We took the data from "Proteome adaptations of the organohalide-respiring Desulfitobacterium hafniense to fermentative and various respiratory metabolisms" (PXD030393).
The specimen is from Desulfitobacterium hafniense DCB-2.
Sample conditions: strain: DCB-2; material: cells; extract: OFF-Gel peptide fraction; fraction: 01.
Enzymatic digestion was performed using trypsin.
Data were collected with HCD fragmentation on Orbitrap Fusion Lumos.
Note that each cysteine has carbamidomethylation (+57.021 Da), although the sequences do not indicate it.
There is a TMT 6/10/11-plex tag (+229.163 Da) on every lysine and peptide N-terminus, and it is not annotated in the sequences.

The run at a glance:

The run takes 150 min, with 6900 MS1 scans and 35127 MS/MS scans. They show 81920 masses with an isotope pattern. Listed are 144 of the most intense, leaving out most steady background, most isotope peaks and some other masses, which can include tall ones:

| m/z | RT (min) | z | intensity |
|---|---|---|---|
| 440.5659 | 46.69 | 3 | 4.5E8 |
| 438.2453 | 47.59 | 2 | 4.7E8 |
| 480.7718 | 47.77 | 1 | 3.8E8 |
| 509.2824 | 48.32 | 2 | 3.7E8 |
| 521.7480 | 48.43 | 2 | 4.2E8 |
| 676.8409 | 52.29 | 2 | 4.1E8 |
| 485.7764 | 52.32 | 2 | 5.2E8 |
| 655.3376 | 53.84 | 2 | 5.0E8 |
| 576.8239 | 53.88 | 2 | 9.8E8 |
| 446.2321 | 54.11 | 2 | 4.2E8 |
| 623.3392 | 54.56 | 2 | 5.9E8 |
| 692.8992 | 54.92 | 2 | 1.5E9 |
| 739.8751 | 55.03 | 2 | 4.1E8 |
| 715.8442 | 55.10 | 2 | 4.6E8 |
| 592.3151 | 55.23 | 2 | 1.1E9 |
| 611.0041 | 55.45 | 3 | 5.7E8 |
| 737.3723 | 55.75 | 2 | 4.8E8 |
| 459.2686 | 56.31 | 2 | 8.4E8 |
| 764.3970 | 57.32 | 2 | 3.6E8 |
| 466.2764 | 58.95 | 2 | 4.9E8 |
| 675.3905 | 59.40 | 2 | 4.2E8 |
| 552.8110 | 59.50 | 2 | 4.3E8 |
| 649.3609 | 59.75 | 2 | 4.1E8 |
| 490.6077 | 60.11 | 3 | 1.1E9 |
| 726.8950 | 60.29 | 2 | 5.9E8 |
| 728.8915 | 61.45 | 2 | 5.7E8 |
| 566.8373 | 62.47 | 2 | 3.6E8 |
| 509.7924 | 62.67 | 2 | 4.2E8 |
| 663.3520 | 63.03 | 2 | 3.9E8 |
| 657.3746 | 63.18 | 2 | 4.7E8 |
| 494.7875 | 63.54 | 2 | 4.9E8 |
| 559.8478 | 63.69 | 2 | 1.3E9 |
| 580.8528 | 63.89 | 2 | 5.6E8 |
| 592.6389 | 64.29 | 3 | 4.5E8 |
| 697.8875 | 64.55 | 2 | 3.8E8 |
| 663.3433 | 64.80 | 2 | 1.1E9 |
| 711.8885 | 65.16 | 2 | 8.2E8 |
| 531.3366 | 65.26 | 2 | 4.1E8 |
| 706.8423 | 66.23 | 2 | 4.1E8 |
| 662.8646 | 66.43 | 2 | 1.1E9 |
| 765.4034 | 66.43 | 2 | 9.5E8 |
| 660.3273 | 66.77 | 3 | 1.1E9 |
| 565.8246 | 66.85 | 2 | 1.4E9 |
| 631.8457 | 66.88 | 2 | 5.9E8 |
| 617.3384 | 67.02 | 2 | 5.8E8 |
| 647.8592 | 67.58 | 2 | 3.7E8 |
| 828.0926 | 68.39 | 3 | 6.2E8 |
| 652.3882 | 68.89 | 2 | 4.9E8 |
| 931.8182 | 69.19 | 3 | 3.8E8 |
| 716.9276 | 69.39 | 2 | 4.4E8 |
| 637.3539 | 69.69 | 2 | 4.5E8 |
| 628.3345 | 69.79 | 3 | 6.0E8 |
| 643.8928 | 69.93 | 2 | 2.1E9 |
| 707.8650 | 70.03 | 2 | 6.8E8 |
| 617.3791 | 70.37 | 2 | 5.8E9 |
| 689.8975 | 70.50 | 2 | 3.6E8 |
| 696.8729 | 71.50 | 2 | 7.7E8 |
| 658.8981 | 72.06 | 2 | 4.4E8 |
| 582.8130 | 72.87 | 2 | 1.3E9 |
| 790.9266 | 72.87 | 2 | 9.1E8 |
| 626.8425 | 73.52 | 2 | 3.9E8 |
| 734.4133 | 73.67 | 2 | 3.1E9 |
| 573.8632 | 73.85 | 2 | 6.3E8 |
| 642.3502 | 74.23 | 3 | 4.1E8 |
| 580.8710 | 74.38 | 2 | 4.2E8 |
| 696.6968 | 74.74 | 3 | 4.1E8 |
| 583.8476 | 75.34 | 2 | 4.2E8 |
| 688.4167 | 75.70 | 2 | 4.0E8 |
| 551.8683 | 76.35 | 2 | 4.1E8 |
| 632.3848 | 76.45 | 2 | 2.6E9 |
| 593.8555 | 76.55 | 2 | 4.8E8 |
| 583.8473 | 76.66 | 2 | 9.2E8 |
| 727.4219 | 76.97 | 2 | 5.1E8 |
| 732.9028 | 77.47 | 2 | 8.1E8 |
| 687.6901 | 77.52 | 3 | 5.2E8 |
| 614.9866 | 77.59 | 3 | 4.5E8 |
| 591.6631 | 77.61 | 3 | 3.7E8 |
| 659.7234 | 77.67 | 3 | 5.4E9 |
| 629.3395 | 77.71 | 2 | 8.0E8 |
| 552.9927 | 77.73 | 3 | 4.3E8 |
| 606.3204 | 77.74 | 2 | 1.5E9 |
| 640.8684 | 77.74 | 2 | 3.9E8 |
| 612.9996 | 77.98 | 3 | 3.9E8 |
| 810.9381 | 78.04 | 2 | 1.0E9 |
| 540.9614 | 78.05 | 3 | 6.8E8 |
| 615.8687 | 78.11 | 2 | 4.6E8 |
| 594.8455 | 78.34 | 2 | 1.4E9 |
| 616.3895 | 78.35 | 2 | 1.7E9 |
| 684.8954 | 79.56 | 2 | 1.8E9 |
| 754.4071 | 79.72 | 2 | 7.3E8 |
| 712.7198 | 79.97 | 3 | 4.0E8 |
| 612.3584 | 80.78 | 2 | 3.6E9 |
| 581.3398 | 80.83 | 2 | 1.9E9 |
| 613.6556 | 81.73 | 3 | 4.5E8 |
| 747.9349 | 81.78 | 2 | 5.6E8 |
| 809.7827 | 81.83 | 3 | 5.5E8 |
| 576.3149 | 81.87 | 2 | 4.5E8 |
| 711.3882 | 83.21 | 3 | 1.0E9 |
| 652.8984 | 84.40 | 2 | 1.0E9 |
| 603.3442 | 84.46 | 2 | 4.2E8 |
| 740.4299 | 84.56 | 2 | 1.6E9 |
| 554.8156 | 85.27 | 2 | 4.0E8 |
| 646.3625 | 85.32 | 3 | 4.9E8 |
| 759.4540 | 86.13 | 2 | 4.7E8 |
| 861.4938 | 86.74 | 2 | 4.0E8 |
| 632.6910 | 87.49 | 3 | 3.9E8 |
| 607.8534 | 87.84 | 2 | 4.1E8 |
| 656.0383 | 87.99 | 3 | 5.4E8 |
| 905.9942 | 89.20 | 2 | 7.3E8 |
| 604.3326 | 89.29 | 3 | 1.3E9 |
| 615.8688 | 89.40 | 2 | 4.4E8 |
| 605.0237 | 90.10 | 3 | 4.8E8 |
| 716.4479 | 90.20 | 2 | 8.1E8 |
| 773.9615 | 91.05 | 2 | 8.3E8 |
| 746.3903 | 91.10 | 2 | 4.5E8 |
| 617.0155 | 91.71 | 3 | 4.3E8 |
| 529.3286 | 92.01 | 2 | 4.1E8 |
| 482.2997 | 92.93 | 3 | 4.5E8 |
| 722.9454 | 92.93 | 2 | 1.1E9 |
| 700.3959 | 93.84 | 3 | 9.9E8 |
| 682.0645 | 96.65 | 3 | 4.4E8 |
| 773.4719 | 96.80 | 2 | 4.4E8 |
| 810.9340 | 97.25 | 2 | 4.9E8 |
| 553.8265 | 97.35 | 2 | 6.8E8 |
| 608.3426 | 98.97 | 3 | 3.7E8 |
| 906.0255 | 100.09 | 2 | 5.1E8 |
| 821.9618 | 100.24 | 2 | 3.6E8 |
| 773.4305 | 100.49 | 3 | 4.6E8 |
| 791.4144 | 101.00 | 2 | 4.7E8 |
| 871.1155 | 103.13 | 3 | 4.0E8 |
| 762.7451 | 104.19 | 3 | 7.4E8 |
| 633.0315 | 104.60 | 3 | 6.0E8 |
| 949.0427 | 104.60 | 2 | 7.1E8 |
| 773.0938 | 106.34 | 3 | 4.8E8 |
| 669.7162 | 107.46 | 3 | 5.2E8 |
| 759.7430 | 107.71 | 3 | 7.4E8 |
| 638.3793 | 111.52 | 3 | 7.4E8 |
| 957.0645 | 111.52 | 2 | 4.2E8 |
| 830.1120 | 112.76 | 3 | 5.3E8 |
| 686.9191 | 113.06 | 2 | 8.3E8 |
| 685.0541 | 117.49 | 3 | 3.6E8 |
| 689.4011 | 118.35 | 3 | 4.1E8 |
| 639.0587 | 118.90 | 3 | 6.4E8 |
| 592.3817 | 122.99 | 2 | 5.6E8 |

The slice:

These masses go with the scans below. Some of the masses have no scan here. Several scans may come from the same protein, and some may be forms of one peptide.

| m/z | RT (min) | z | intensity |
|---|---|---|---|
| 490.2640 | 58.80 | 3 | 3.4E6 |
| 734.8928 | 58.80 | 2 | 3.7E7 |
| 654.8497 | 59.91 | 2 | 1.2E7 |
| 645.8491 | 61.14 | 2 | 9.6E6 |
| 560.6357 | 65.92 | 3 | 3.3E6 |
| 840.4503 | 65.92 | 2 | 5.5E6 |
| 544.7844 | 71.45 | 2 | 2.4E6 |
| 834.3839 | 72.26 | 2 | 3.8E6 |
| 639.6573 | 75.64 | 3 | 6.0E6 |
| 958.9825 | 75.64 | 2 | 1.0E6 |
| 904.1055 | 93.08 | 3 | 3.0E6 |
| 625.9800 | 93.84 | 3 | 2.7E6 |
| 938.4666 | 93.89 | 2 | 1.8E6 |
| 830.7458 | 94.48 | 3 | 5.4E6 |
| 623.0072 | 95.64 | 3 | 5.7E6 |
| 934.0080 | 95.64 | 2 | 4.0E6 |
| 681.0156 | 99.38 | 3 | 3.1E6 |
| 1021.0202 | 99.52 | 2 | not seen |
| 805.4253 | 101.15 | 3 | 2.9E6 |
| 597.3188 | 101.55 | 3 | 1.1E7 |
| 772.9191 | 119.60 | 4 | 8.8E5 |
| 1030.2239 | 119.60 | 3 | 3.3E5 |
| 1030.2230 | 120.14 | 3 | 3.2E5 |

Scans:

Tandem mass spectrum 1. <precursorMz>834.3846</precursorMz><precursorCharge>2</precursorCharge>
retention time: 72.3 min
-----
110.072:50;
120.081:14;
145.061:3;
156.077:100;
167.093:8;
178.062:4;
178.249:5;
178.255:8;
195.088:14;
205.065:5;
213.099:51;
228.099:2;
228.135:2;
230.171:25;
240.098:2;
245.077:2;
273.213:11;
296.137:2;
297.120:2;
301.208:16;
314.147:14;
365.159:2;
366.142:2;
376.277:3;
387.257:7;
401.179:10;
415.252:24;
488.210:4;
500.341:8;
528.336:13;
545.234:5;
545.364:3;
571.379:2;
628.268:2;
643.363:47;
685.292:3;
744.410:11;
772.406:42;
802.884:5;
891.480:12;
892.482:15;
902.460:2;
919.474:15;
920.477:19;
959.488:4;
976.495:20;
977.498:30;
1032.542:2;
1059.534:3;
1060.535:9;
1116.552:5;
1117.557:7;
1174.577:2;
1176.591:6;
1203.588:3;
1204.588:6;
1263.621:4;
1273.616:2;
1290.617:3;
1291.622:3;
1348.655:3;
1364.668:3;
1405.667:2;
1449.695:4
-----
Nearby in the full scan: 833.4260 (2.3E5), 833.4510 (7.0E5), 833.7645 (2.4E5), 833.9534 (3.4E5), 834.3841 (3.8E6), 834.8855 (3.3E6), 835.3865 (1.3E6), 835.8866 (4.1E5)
Annotated peaks: y1 +H (156.077) | y2 +G (213.099) | y3 +T (314.147) | y4 +S (401.179) | y5 +S (488.210) | y6 +G (545.234) | b1 +A (301.208) | b2 +N (415.252) | b3 +L (528.336) | b4 +D (643.363) | b5 +E (772.406) | b6 +F (919.474) | b7 +G (976.495) | y2-H2O (195.088) | y3-H2O (296.137) | y7-CH4SO (628.268) | y8-CH4SO (685.292) | y8-H2O++ (366.142) | b8-CH4SO (1059.534) | b9-CH4SO (1116.552) | b10-CH4SO (1203.588) | b11-CH4SO (1290.617) | a1 (273.213) | a2 (387.257) | a3 (500.341) | a5 (744.410) | a6 (891.480) | internal GS (145.061) | internal GM[Oxidation] (205.065) | internal NL (228.135) | internal DE (245.077) | H immonium (110.072) | F immonium (120.081) | whole tag (230.171) | b9-CH4SO isotope (1117.557) | b11-CH4SO isotope (1291.622)
Sequence: ANLDEFGM[Oxidation]GSSTGH
Estimated confidence: 99%

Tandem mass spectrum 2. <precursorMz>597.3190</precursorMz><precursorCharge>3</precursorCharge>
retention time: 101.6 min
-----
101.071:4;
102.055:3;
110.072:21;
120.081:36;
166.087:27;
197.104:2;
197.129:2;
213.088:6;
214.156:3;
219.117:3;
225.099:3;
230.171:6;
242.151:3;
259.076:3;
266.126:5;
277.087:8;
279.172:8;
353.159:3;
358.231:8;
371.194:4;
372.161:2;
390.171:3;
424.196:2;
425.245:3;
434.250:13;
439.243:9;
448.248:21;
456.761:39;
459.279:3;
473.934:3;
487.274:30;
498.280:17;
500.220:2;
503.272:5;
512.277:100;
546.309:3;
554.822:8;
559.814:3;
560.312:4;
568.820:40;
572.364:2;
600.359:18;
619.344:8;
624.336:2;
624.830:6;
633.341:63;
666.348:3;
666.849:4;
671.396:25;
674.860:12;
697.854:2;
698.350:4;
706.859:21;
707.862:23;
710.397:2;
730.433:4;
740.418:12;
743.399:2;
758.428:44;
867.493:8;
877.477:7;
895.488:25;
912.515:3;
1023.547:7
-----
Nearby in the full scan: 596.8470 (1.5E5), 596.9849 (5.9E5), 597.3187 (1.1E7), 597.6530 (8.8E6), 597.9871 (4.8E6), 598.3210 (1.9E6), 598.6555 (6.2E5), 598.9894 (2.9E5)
Annotated peaks: no ion series assigned
Sequence: no reliable match

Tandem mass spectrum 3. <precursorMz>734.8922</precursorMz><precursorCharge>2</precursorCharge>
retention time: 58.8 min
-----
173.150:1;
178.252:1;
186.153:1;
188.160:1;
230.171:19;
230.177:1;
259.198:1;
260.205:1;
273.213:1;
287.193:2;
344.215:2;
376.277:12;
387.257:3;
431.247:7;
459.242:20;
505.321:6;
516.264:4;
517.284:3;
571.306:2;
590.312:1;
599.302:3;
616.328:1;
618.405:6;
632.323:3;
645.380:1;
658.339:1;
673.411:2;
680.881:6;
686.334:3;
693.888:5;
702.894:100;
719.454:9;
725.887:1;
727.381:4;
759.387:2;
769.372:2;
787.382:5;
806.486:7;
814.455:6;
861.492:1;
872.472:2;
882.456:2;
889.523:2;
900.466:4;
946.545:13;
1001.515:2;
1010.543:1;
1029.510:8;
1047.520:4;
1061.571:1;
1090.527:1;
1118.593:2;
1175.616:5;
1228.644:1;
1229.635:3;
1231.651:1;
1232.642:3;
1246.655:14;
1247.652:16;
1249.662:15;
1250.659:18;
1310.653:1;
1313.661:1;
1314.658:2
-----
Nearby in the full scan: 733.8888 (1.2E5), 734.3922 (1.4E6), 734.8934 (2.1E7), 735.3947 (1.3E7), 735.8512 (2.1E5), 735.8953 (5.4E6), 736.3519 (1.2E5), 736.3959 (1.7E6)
Annotated peaks: y1 +K (376.277) | y2 +E (505.321) | y3 +L (618.405) | y4 +T (719.454) | y5 +S (806.486) | y7 +GM[Oxidation] (1010.543) | b1 +G (287.193) | b2 +G (344.215) | b3 +D (459.242) | b4 +G (516.264) | y6-CH4SO (889.523) | y7-CH4SO (946.545) | y8-CH4SO (1061.571) | y9-CH4SO (1118.593) | b5-CH4SO (599.302) | b6-CH4SO (686.334) | b7-CH4SO (787.382) | b8-CH4SO (900.466) | b9-CH4SO (1029.510) | a1 (259.198) | a3 (431.247) | p-CH4SO++ (702.894) | p-H2O++ (725.887) | whole tag (230.171)
Sequence: GGDGM[Oxidation]STLEK
Estimated confidence: 99%

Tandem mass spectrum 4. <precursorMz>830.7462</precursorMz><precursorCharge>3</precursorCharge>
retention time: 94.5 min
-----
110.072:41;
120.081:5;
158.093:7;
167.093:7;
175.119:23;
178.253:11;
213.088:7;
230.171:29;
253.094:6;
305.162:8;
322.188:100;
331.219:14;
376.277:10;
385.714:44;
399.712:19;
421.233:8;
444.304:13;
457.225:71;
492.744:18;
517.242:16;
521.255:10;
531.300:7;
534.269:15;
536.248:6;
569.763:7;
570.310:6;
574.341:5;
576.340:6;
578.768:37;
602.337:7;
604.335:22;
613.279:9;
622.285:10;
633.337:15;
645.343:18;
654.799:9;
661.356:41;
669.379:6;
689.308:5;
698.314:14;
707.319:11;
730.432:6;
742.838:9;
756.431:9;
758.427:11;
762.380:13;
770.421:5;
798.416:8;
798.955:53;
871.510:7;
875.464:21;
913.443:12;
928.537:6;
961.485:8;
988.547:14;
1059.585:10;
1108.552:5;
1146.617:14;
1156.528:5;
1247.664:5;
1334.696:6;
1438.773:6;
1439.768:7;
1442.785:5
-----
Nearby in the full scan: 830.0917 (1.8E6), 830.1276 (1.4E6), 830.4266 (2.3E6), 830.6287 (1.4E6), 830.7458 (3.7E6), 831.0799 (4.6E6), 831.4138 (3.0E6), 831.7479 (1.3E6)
Annotated peaks: y1 +R (175.119) | y2 +F (322.188) | y4 +PD (534.269) | y5 +V (633.337) | y6 +E (762.380) | y7 +L (875.464) | y8 +L (988.547) | y9 +A (1059.585) | y10 +S (1146.617) | y11 +T (1247.664) | y12 +S (1334.696) | b1 +T (331.219) | b2 +I (444.304) | b3 +C (604.335) | b4 +G (661.356) | b5 +H (798.416) | b5++ (399.712) | b6 +D (913.443) | b6++ (457.225) | b7++ +A (492.744) | b8++ +G (521.255) | b9 +D (1156.528) | b9++ (578.768) | b10++ +S (622.285) | y1-NH3 (158.093) | y2-NH3 (305.162) | y4-NH3 (517.242) | b9-H2O++ (569.763) | b10-H2O++ (613.279) | b12-H2O++ (707.319) | b13-H2O++ (742.838) | a3 (576.340) | a5 (770.421) | internal PD (213.088) | internal HD (253.094) | H immonium (110.072) | F immonium (120.081) | whole tag (230.171)
Sequence: TICGHDAGDSTSALLEVPDFR
Estimated confidence: 99%

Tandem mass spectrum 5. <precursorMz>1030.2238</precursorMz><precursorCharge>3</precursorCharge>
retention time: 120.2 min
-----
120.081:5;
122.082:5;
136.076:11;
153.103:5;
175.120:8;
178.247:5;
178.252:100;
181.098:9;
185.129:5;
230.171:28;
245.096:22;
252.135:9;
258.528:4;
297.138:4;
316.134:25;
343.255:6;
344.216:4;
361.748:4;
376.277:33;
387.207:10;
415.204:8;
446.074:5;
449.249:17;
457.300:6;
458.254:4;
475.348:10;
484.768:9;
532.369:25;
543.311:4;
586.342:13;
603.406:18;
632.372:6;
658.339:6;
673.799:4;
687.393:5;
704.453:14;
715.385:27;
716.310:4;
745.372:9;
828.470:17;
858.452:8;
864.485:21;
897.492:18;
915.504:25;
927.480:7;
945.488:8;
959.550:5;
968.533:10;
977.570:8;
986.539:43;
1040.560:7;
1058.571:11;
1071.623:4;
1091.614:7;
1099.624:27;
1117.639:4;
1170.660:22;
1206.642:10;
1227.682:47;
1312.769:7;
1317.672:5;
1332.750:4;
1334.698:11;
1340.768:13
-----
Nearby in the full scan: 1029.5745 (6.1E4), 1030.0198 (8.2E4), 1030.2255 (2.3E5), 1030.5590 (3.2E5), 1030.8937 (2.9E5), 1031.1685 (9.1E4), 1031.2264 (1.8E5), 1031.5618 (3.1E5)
Annotated peaks: y1 +K (376.277) | y2 +V (475.348) | y3 +G (532.369) | y4 +A (603.406) | y5 +T (704.453) | y6 +C (864.485) | y7 +I (977.570) | y8 +N (1091.614) | y9 +D (1206.642) | y10 +Q (1334.698) | b1 +L (343.255) | b3 +GG (457.300) | b4 +E (586.342) | b5 +E (715.385) | b6 +L (828.470) | b7 +S (915.504) | b8 +A (986.539) | b9 +L (1099.624) | b10 +A (1170.660) | b11 +G (1227.682) | b12 +I (1340.768) | y5-NH3++ (344.216) | y7-H2O (959.550) | y10-NH3 (1317.672) | b7-H2O (897.492) | b8-H2O (968.533) | a5 (687.393) | a9 (1071.623) | a12 (1312.769) | internal AL (185.129) | internal PM[Oxidation] (245.096) | internal PM[Oxidation]A (316.134) | internal GIPM[Oxidation] (415.204) | whole tag (230.171)
Sequence: LGGEELSALAGIPM[Oxidation]AVQDNICTAGVK
Estimated confidence: 99%

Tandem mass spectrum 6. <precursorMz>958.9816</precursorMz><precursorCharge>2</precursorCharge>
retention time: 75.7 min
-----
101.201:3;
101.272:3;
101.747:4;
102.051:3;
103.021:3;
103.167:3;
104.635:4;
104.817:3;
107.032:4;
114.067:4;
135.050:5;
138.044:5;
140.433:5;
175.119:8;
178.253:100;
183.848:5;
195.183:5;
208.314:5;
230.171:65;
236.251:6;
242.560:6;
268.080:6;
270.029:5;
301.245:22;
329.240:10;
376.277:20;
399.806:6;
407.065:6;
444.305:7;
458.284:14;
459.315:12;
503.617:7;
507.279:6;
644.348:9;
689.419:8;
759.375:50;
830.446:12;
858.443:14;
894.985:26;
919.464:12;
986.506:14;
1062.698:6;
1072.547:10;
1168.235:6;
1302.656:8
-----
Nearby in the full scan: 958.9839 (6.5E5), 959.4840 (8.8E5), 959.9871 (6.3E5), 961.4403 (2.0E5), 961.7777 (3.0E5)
Annotated peaks: y1 +K (376.277) | b1 +V (329.240) | b2 +E (458.284) | b4 +GE (644.348) | b5 +D (759.375) | b6 +V (858.443) | b7 +Q (986.506) | y2-CH4SO (459.315) | a1 (301.245) | a6 (830.446) | whole tag (230.171)
Sequence: VEGEDVQNM[Oxidation]FM[Oxidation]K
Estimated confidence: 90%

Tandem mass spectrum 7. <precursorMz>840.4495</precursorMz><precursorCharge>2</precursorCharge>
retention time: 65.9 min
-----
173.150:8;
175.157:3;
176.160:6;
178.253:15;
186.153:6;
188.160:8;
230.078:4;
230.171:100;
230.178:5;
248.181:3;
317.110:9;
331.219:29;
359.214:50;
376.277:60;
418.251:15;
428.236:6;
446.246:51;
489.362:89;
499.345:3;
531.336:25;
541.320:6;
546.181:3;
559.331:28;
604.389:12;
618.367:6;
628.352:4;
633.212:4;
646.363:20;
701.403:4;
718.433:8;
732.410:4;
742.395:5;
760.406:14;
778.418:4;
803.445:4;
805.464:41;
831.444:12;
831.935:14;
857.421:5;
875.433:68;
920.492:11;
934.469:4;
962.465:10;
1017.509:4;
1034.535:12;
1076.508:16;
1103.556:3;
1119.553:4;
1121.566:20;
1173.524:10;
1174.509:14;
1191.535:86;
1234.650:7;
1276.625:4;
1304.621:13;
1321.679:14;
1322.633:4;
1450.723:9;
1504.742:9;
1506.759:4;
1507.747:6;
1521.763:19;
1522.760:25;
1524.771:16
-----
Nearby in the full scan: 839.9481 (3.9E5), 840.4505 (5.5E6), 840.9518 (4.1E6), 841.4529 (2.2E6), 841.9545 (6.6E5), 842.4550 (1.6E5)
Annotated peaks: y1 +K (376.277) | y2 +I (489.362) | y3 +D (604.389) | y4 +N (718.433) | y5 +S (805.464) | y6 +D (920.492) | y7 +N (1034.535) | y8 +S (1121.566) | y9 +L (1234.650) | y10 +S (1321.679) | b1 +E (359.214) | b2 +S (446.246) | b3 +L (559.331) | b4 +S (646.363) | b5 +N (760.406) | b6 +D (875.433) | b7 +S (962.465) | b8 +N (1076.508) | b9 +D (1191.535) | b10 +I (1304.621) | y4-NH3 (701.403) | y7-NH3 (1017.509) | y8-H2O (1103.556) | b2-H2O (428.236) | b3-H2O (541.320) | b4-H2O (628.352) | b5-H2O (742.395) | b6-H2O (857.421) | b9-H2O (1173.524) | b9-NH3 (1174.509) | a1 (331.219) | a2 (418.251) | a3 (531.336) | a4 (618.367) | a5 (732.410) | a7 (934.469) | a10 (1276.625) | p-H2O++ (831.444) | p-NH3++ (831.935) | internal ND (230.078) | internal SND (317.110) | whole tag (230.171)
Sequence: ESLSNDSNDIK
Estimated confidence: 99%

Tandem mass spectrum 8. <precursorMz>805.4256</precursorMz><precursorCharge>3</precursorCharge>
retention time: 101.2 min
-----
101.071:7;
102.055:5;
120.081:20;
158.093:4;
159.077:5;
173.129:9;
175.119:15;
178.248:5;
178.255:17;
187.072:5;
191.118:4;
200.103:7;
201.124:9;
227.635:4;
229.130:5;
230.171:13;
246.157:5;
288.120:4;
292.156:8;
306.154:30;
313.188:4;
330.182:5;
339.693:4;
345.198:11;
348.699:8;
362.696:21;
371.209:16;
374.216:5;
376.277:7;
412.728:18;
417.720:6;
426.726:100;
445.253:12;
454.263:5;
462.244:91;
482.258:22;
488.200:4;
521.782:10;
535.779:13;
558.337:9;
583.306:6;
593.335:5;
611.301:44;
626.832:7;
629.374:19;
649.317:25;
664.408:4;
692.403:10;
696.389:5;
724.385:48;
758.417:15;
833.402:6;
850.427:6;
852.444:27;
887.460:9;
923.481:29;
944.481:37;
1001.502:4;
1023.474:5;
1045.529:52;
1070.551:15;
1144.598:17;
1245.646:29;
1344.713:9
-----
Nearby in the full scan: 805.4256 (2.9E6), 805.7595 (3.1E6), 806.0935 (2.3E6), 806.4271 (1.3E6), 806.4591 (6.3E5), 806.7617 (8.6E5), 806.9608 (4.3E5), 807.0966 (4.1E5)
Annotated peaks: y1 +R (175.119) | y2 +A (246.157) | y3 +Q (374.216) | y4 +A (445.253) | y5 +L (558.337) | y6 +A (629.374) | y7 +E (758.417) | y8 +E (887.460) | y9 +G (944.481) | y10 +T (1045.529) | y11 +V (1144.598) | y12 +T (1245.646) | y13 +V (1344.713) | b1 +D (345.198) | b2 +H (482.258) | b3 +E (611.301) | b3++ (306.154) | b4 +L (724.385) | b4++ (362.696) | b5 +Q (852.444) | b5++ (426.726) | b6 +A (923.481) | b6++ (462.244) | b7 +F (1070.551) | b7++ (535.779) | y1-NH3 (158.093) | y2-NH3 (229.130) | b5-H2O++ (417.720) | b9-H2O++ (626.832) | a2 (454.263) | a3 (583.306) | a4 (696.389) | internal TG (159.077) | internal VT-CO (173.129) | internal GE (187.072) | internal QA (200.103) | internal VT (201.124) | internal TGE (288.120) | internal LQA (313.188) | Q immonium (101.071) | E immonium (102.055) | F immonium (120.081) | whole tag (230.171)
Sequence: DHELQAFVTVTGEEALAQAR
Estimated confidence: 99%

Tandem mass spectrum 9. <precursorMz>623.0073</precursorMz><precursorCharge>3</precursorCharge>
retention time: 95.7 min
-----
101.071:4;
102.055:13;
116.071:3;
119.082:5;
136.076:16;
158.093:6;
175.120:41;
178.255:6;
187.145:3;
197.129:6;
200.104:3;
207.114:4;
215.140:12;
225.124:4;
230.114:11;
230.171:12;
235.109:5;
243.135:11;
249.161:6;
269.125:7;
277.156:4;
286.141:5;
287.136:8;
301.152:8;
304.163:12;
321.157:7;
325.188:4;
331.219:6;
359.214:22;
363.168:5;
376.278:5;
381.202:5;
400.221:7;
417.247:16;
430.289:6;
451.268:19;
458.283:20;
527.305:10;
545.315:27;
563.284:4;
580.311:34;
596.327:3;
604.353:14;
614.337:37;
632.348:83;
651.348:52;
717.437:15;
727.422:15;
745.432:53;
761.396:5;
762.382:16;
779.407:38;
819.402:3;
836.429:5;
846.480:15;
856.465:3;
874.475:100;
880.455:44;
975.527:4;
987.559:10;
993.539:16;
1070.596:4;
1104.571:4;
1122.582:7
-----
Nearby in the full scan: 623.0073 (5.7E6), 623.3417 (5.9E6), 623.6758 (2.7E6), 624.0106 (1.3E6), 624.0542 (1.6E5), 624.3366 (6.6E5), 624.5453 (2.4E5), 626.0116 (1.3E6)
Annotated peaks: y1 +R (175.120) | y2 +E (304.163) | y3 +L (417.247) | y4 +Y (580.311) | y5 +A (651.348) | y6 +Q (779.407) | y7 +T (880.455) | y8 +L (993.539) | y9 +E (1122.582) | b1 +E (359.214) | b2 +V (458.283) | b3 +S (545.315) | b4 +S (632.348) | b5 +L (745.432) | b6 +E (874.475) | b7 +L (987.559) | y1-NH3 (158.093) | y2-NH3 (287.136) | y3-NH3 (400.221) | y4-NH3 (563.284) | y6-H2O (761.396) | y6-NH3 (762.382) | y6-H2O++ (381.202) | y8-H2O (975.527) | y9-H2O (1104.571) | b3-H2O (527.305) | b4-H2O (614.337) | b5-H2O (727.422) | b6-H2O (856.465) | b8-H2O (1070.596) | a1 (331.219) | a2 (430.289) | a4 (604.353) | a5 (717.437) | a6 (846.480) | internal LT-CO (187.145) | internal LT-H2O (197.129) | internal QA (200.104) | internal AY-CO (207.114) | internal LT (215.140) | internal LE-H2O (225.124) | internal TQ (230.114) | internal AY (235.109) | internal LE (243.135) | internal YL-CO (249.161) | internal YL (277.156) | internal TQA (301.152) | internal QAY (363.168) | Q immonium (101.071) | E immonium (102.055) | Y immonium (136.076) | whole tag (230.171)
Sequence: EVSSLELTQAYLER
Estimated confidence: 99%

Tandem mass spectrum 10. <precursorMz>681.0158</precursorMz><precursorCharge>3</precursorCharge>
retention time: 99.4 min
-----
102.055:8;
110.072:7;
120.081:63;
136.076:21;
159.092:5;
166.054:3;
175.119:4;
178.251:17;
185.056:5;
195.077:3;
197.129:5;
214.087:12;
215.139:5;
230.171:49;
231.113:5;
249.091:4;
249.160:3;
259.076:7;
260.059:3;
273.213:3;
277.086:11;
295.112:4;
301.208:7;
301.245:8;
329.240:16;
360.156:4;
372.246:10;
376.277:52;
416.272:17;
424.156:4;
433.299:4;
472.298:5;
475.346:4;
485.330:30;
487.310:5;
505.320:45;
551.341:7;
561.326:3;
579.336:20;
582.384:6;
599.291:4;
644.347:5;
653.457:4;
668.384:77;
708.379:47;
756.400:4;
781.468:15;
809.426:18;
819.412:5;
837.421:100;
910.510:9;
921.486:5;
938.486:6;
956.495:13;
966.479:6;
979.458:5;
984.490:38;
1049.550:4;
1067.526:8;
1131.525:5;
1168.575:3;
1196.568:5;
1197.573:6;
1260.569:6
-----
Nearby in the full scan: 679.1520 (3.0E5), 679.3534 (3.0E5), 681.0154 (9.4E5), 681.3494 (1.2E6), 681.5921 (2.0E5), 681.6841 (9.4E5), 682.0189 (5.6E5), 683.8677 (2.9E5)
Annotated peaks: y1 +K (376.277) | y2 +E (505.320) | y3 +Y (668.384) | y4 +I (781.468) | y5 +E (910.510) | b1 +V (329.240) | b2 +S (416.272) | b3 +Y (579.336) | b4 +E (708.379) | b5 +E (837.421) | b6 +F (984.490) | b7 +M[Oxidation] (1131.525) | b8 +E (1260.569) | y2-H2O (487.310) | b3-H2O (561.326) | b5-H2O (819.412) | b6-H2O (966.479) | b7-CH4SO (1067.526) | b8-CH4SO (1196.568) | a1 (301.245) | a3 (551.341) | a5 (809.426) | a6 (956.495) | internal M[Oxidation]E-CO (249.091) | internal M[Oxidation]E-H2O (259.076) | internal M[Oxidation]E (277.086) | internal FM[Oxidation] (295.112) | internal EFM[Oxidation] (424.156) | E immonium (102.055) | F immonium (120.081) | Y immonium (136.076) | whole tag (230.171) | b8-CH4SO isotope (1197.573)
Sequence: VSYEEFM[Oxidation]EIYEK
Estimated confidence: 99%

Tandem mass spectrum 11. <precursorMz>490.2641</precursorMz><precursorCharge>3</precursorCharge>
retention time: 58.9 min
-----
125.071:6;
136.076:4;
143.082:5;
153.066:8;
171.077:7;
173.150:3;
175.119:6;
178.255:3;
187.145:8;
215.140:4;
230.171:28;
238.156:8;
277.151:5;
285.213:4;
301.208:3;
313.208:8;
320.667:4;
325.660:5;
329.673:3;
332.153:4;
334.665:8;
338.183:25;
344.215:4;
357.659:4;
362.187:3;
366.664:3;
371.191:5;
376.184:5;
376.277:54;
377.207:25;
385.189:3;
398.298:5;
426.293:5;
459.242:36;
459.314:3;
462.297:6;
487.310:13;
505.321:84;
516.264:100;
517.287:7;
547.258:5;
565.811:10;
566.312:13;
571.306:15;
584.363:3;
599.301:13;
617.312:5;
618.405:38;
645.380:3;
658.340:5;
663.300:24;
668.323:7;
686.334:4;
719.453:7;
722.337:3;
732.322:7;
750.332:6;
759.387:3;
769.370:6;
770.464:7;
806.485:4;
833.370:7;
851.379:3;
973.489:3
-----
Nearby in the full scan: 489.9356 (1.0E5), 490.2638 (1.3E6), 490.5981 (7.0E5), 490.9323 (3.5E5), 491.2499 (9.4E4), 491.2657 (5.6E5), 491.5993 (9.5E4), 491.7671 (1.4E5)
The same neutral mass as scan 3, in a different charge state and at about the same time. Shared peaks include that scan's b2, b3, b4, y1, y2, y3, y4 and y5.
Annotated peaks: y1 +K (376.277) | y2 +E (505.321) | y3 +L (618.405) | y4 +T (719.453) | y5 +S (806.485) | b2 +GG (344.215) | b3 +D (459.242) | b4 +G (516.264) | b5 +M[Oxidation] (663.300) | b6 +S (750.332) | b7 +T (851.379) | y2-H2O (487.310) | b5-CH4SO (599.301) | b6-CH4SO (686.334) | b6-H2O (732.322) | b7-H2O (833.370) | a6 (722.337) | internal TL-CO (187.145) | internal TL (215.140) | whole tag (230.171)
Sequence: GGDGM[Oxidation]STLEK
Estimated confidence: 99%

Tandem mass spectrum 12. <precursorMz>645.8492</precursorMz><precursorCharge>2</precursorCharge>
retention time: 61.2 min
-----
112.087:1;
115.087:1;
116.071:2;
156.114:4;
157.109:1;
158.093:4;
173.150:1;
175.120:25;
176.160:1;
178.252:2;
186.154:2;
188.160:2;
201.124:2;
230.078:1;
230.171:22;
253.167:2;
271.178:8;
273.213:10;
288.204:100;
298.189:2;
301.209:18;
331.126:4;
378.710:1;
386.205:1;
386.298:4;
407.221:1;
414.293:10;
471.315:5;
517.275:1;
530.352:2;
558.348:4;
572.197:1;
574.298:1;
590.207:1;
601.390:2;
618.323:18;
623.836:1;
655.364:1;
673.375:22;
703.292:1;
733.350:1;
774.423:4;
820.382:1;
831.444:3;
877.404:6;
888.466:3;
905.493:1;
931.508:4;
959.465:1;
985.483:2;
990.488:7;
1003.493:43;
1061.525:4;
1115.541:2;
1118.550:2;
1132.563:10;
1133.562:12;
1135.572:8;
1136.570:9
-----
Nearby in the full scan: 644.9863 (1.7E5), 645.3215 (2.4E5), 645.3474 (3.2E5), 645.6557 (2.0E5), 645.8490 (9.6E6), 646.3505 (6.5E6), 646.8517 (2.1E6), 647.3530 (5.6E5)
Annotated peaks: y1 +R (175.120) | y2 +I (288.204) | y5 +GGD (517.275) | y6 +T (618.323) | y7 +D (733.350) | y8 +S (820.382) | y9 +G (877.404) | y10 +L (990.488) | b1 +A (301.209) | b2 +L (414.293) | b3 +G (471.315) | b4 +S (558.348) | b5 +D (673.375) | b6 +T (774.423) | b7 +G (831.444) | b8 +G (888.466) | b9 +D (1003.493) | y1-H2O (157.109) | y1-NH3 (158.093) | y2-NH3 (271.178) | y3-NH3 (386.205) | b5-H2O (655.364) | b9-H2O (985.483) | a1 (273.213) | a2 (386.298) | a4 (530.352) | internal GGD (230.078) | internal DTGG (331.126) | R-NH3 immonium (112.087) | whole tag (230.171)
Sequence: ALGSDTGGDIR
Estimated confidence: 99%

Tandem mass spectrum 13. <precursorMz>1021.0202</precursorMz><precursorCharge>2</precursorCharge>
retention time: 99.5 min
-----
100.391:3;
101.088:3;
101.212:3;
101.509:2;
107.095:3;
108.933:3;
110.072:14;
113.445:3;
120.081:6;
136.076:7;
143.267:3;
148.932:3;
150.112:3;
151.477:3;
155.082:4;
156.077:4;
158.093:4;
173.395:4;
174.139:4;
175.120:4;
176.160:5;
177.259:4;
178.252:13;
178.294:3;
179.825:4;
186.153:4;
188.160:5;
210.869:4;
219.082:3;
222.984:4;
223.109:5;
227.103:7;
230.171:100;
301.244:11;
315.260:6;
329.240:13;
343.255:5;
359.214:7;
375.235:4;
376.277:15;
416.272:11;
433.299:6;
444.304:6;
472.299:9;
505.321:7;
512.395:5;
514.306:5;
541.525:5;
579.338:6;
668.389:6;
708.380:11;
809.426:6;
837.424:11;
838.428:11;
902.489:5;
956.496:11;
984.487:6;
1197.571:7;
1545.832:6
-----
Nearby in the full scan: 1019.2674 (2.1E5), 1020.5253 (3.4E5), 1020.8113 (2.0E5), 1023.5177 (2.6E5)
Same neutral mass as scan 10, in a different charge state and at about the same time. The peaks in common include scan 10's b2, b3, b4, b5, b6, y1, y2 and y3.
Annotated peaks: y1 +K (376.277) | y2 +E (505.321) | y3 +Y (668.389) | b1 +V (329.240) | b2 +S (416.272) | b3 +Y (579.338) | b4 +E (708.380) | b5 +E (837.424) | b6 +F (984.487) | a1 (301.244) | a5 (809.426) | a6 (956.496) | F immonium (120.081) | Y immonium (136.076) | whole tag (230.171) | b5 isotope (838.428)
Sequence: VSYEEFM[Oxidation]EIYEK
Estimated confidence: 99%

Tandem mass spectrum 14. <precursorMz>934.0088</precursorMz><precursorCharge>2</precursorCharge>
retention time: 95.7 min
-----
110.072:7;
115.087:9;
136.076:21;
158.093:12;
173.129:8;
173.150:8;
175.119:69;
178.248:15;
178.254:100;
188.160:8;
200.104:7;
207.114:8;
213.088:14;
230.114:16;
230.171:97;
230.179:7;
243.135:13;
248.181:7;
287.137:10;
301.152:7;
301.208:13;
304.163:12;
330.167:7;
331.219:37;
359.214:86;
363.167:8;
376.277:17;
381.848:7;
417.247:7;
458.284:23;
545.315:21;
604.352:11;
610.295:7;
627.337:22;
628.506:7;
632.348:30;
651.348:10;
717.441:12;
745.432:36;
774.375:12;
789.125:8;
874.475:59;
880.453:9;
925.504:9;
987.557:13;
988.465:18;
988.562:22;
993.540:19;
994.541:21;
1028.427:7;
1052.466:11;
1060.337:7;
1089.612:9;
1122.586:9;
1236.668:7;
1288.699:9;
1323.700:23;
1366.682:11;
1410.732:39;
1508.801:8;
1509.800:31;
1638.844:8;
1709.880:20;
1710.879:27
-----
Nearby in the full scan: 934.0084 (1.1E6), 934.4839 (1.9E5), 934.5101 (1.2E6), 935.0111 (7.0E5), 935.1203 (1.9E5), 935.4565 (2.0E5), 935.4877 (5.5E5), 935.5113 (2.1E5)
The same neutral mass as scan 9, in a different charge state and at about the same time. The peaks in common include scan 9's b7, y1, y2, y3, y5, y7, y8 and y9.
Annotated peaks: y1 +R (175.119) | y2 +E (304.163) | y3 +L (417.247) | y5 +AY (651.348) | y7 +TQ (880.453) | y8 +L (993.540) | y9 +E (1122.586) | y13 (1508.801) | b1 +E (359.214) | b2 +V (458.284) | b3 +S (545.315) | b4 +S (632.348) | b5 +L (745.432) | b6 +E (874.475) | b7 +L (987.557) | y1-NH3 (158.093) | y2-NH3 (287.137) | a1 (331.219) | a4 (604.352) | a5 (717.441) | internal QA (200.104) | internal TQ (230.114) | internal LE (243.135) | internal TQA (301.152) | internal SLE (330.167) | internal QAY (363.167) | Y immonium (136.076) | whole tag (230.171) | y8 isotope (994.541)
Sequence: EVSSLELTQAYLER
Estimated confidence: 99%
Probably co-isolated: AYYM[Oxidation]YDAPDVPTCSIVVTGYNR, 3+, precursor 934.11. Ions: y5 (610.295) | b3 (627.337) | b4 (774.375) | b6 (1052.466) | y12 (1366.682)

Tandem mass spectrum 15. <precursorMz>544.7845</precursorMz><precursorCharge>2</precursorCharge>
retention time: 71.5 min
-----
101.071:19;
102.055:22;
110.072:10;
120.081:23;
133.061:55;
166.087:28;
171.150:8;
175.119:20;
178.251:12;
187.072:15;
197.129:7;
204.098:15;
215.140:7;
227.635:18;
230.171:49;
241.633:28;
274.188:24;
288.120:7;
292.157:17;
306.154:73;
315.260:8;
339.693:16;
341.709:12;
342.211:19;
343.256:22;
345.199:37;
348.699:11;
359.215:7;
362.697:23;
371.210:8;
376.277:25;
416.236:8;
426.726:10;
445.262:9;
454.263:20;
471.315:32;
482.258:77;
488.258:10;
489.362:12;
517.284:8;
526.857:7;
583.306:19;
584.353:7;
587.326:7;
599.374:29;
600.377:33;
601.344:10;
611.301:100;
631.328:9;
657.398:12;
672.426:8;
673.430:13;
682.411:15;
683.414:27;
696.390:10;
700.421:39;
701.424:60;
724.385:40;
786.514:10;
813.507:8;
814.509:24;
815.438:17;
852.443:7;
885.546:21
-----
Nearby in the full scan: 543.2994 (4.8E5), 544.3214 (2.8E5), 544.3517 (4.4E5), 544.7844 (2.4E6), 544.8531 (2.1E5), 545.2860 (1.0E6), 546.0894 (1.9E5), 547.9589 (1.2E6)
Against scan 8, the neutral mass is about 1325.70 Da lighter. Shared peaks include that scan's b1, b2, b3, b4, b4++, b5 and b5++.
Annotated peaks: y1 +F (166.087) | b1 +D (345.199) | b2 +H (482.258) | b3 +E (611.301) | b4 +L (724.385) | b4++ (362.697) | b5 +Q (852.443) | b5++ (426.726) | a2 (454.263) | a3 (583.306) | a4 (696.390) | Q immonium (101.071) | E immonium (102.055) | H immonium (110.072) | F immonium (120.081) | whole tag (230.171)
Sequence: DHELQAF
Estimated confidence: 95%

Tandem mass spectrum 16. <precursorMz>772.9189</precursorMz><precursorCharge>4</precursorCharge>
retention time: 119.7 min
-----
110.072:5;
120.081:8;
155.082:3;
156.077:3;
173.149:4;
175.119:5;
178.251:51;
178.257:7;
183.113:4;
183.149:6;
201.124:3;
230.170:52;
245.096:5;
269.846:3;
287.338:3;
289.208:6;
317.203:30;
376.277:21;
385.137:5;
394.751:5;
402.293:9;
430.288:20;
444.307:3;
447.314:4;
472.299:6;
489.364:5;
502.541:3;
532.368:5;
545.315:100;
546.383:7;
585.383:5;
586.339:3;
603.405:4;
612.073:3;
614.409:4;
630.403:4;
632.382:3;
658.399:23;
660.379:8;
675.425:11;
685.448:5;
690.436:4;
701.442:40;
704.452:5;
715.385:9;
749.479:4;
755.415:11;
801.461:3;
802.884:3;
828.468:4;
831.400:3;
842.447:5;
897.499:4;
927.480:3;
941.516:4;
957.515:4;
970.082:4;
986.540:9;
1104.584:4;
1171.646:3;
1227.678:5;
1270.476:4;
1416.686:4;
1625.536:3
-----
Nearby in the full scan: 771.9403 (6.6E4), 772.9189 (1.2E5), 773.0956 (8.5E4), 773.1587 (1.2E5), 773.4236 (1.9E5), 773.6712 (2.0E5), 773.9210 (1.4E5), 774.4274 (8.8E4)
Same neutral mass as scan 5, at another charge and at about the same time. Recurring here: scan 5's b5, b6, b8, b11, y1, y3, y4 and y5.
Annotated peaks: y1 +K (376.277) | y3 +GV (532.368) | y4 +A (603.405) | y5 +T (704.452) | b4 (586.339) | b5 +E (715.385) | b6 +L (828.468) | b8 +SA (986.540) | b11 +LAG (1227.678) | b7-H2O (897.499) | whole tag (230.170)
Sequence: LGGEELSALAGIPM[Oxidation]AVQDNICTAGVK
Estimated confidence: 90%

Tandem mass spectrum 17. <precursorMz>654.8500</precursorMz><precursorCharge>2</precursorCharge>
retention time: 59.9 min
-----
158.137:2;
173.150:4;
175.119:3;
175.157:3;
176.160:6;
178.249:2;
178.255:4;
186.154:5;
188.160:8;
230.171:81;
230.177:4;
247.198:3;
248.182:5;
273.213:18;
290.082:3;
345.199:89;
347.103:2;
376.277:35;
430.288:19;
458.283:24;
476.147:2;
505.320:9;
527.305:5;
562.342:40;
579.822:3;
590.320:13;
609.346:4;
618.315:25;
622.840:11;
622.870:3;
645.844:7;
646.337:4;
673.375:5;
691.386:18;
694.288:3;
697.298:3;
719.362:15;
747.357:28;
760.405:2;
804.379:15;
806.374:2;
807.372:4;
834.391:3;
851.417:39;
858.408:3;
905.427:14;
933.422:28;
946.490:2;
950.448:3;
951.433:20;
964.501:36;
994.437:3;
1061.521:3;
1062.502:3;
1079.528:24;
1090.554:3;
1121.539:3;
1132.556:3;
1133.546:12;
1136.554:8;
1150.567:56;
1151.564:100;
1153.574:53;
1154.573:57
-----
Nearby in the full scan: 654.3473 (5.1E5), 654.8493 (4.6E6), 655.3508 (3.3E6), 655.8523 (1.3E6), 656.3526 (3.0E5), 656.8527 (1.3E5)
Annotated peaks: y1 +K (376.277) | y2 +E (505.320) | y3 +G (562.342) | y4 +E (691.386) | y5 +C (851.417) | y6 +I (964.501) | b1 +D (345.199) | b2 +I (458.283) | b3 +C (618.315) | b4 +E (747.357) | b5 +G (804.379) | b6 +E (933.422) | y4-H2O (673.375) | y5-NH3 (834.391) | y6-H2O (946.490) | a2 (430.288) | a3 (590.320) | a4 (719.362) | a6 (905.427) | p-H2O++ (645.844) | p-NH3++ (646.337) | internal CE (290.082) | internal CEG (347.103) | internal CEGE (476.147) | whole tag (230.171)
Sequence: DICEGEK
Estimated confidence: 99%

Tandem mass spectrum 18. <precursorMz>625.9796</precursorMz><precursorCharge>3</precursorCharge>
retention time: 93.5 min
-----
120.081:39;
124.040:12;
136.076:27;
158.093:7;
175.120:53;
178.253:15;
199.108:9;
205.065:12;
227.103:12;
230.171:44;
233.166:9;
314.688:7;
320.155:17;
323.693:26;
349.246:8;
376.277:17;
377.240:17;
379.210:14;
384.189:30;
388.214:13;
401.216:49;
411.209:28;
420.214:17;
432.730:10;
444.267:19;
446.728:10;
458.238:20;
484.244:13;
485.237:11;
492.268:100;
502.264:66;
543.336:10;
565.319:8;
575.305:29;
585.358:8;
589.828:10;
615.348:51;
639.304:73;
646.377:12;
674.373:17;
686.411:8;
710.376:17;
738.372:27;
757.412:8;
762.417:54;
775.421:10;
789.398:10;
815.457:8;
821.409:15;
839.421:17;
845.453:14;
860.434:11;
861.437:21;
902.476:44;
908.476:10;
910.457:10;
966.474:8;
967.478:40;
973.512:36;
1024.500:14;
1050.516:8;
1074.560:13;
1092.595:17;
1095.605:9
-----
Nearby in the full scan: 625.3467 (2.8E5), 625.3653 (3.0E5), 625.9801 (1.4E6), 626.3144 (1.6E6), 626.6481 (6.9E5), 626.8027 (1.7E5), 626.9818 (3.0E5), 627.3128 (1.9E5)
Annotated peaks: y1 +R (175.120) | y3 +PE (401.216) | y4 +T (502.264) | y5 +I (615.348) | y6 +F (762.417) | y8 +GM[Oxidation] (966.474) | b1 +F (377.240) | b2 +D (492.268) | b3 +M[Oxidation] (639.304) | b4 +V (738.372) | b5 +T (839.421) | b6 +A (910.457) | b7 +G (967.478) | y1-NH3 (158.093) | y3-NH3 (384.189) | y4-NH3 (485.237) | y7-CH4SO (845.453) | y8-CH4SO (902.476) | y9-CH4SO (973.512) | y10-CH4SO (1074.560) | b3-CH4SO (575.305) | b4-CH4SO (674.373) | b5-CH4SO (775.421) | b5-H2O (821.409) | b8-CH4SO (1050.516) | a1 (349.246) | a4 (710.376) | internal TP (199.108) | internal GM[Oxidation] (205.065) | internal PE (227.103) | F immonium (120.081) | whole tag (230.171)
Sequence: FDM[Oxidation]VTAGM[Oxidation]FITPER
Estimated confidence: 99%

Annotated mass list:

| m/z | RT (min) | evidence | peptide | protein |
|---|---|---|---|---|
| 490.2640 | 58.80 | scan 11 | GGDGM[Oxidation]STLEK | Ectoine/hydroxyectoine ABC transporter solute-binding protein (B8FW24) |
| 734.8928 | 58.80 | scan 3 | GGDGM[Oxidation]STLEK | Ectoine/hydroxyectoine ABC transporter solute-binding protein (B8FW24) |
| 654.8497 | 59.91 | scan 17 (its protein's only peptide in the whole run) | DICEGEK | rqcP (rests on one peptide) |
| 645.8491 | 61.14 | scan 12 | ALGSDTGGDIR | gatA |
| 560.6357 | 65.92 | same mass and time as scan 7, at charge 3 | ESLSNDSNDIK | gatA |
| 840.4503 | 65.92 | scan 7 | ESLSNDSNDIK | gatA |
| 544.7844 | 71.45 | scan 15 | DHELQAF | gatA |
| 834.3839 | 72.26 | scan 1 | ANLDEFGM[Oxidation]GSSTGH | gatA |
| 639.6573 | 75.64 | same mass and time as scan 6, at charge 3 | VEGEDVQNM[Oxidation]FM[Oxidation]K | gatA |
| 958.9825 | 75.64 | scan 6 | VEGEDVQNM[Oxidation]FM[Oxidation]K | gatA |
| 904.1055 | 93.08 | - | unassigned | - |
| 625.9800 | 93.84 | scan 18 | FDM[Oxidation]VTAGM[Oxidation]FITPER | Ectoine/hydroxyectoine ABC transporter solute-binding protein (B8FW24) |
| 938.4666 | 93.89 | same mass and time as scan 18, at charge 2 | FDM[Oxidation]VTAGM[Oxidation]FITPER | Ectoine/hydroxyectoine ABC transporter solute-binding protein (B8FW24) |
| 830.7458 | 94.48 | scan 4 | TICGHDAGDSTSALLEVPDFR | gatA |
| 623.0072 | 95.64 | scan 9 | EVSSLELTQAYLER | gatA |
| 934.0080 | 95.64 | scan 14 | EVSSLELTQAYLER | gatA |
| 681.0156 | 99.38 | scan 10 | VSYEEFM[Oxidation]EIYEK | Prevent-host-death family protein (B8FT50) |
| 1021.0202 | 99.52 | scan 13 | VSYEEFM[Oxidation]EIYEK | Prevent-host-death family protein (B8FT50) |
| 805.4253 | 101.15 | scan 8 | DHELQAFVTVTGEEALAQAR | gatA |
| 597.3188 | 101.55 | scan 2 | unassigned | - |
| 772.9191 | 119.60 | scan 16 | LGGEELSALAGIPM[Oxidation]AVQDNICTAGVK | gatA |
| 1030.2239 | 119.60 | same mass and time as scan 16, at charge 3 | LGGEELSALAGIPM[Oxidation]AVQDNICTAGVK | gatA |
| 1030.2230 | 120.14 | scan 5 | LGGEELSALAGIPM[Oxidation]AVQDNICTAGVK | gatA |

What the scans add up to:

- Scans 1, 4, 5, 6, 7, 8, 9, 12, 14, 15 and 16: 9 peptides of Glutamyl-tRNA(Gln) amidotransferase subunit A (gatA, B8FXM3). These scans cover residues 19-32, 37-56, 63-88, 122-135, 170-180, 229-260 and 336-347 of its 491 residues.
- Scans 3, 11 and 18: 2 peptides of Ectoine/hydroxyectoine ABC transporter solute-binding protein (Dhaf_0746, B8FW24). These scans cover residues 32-41 and 106-119 of its 295 residues.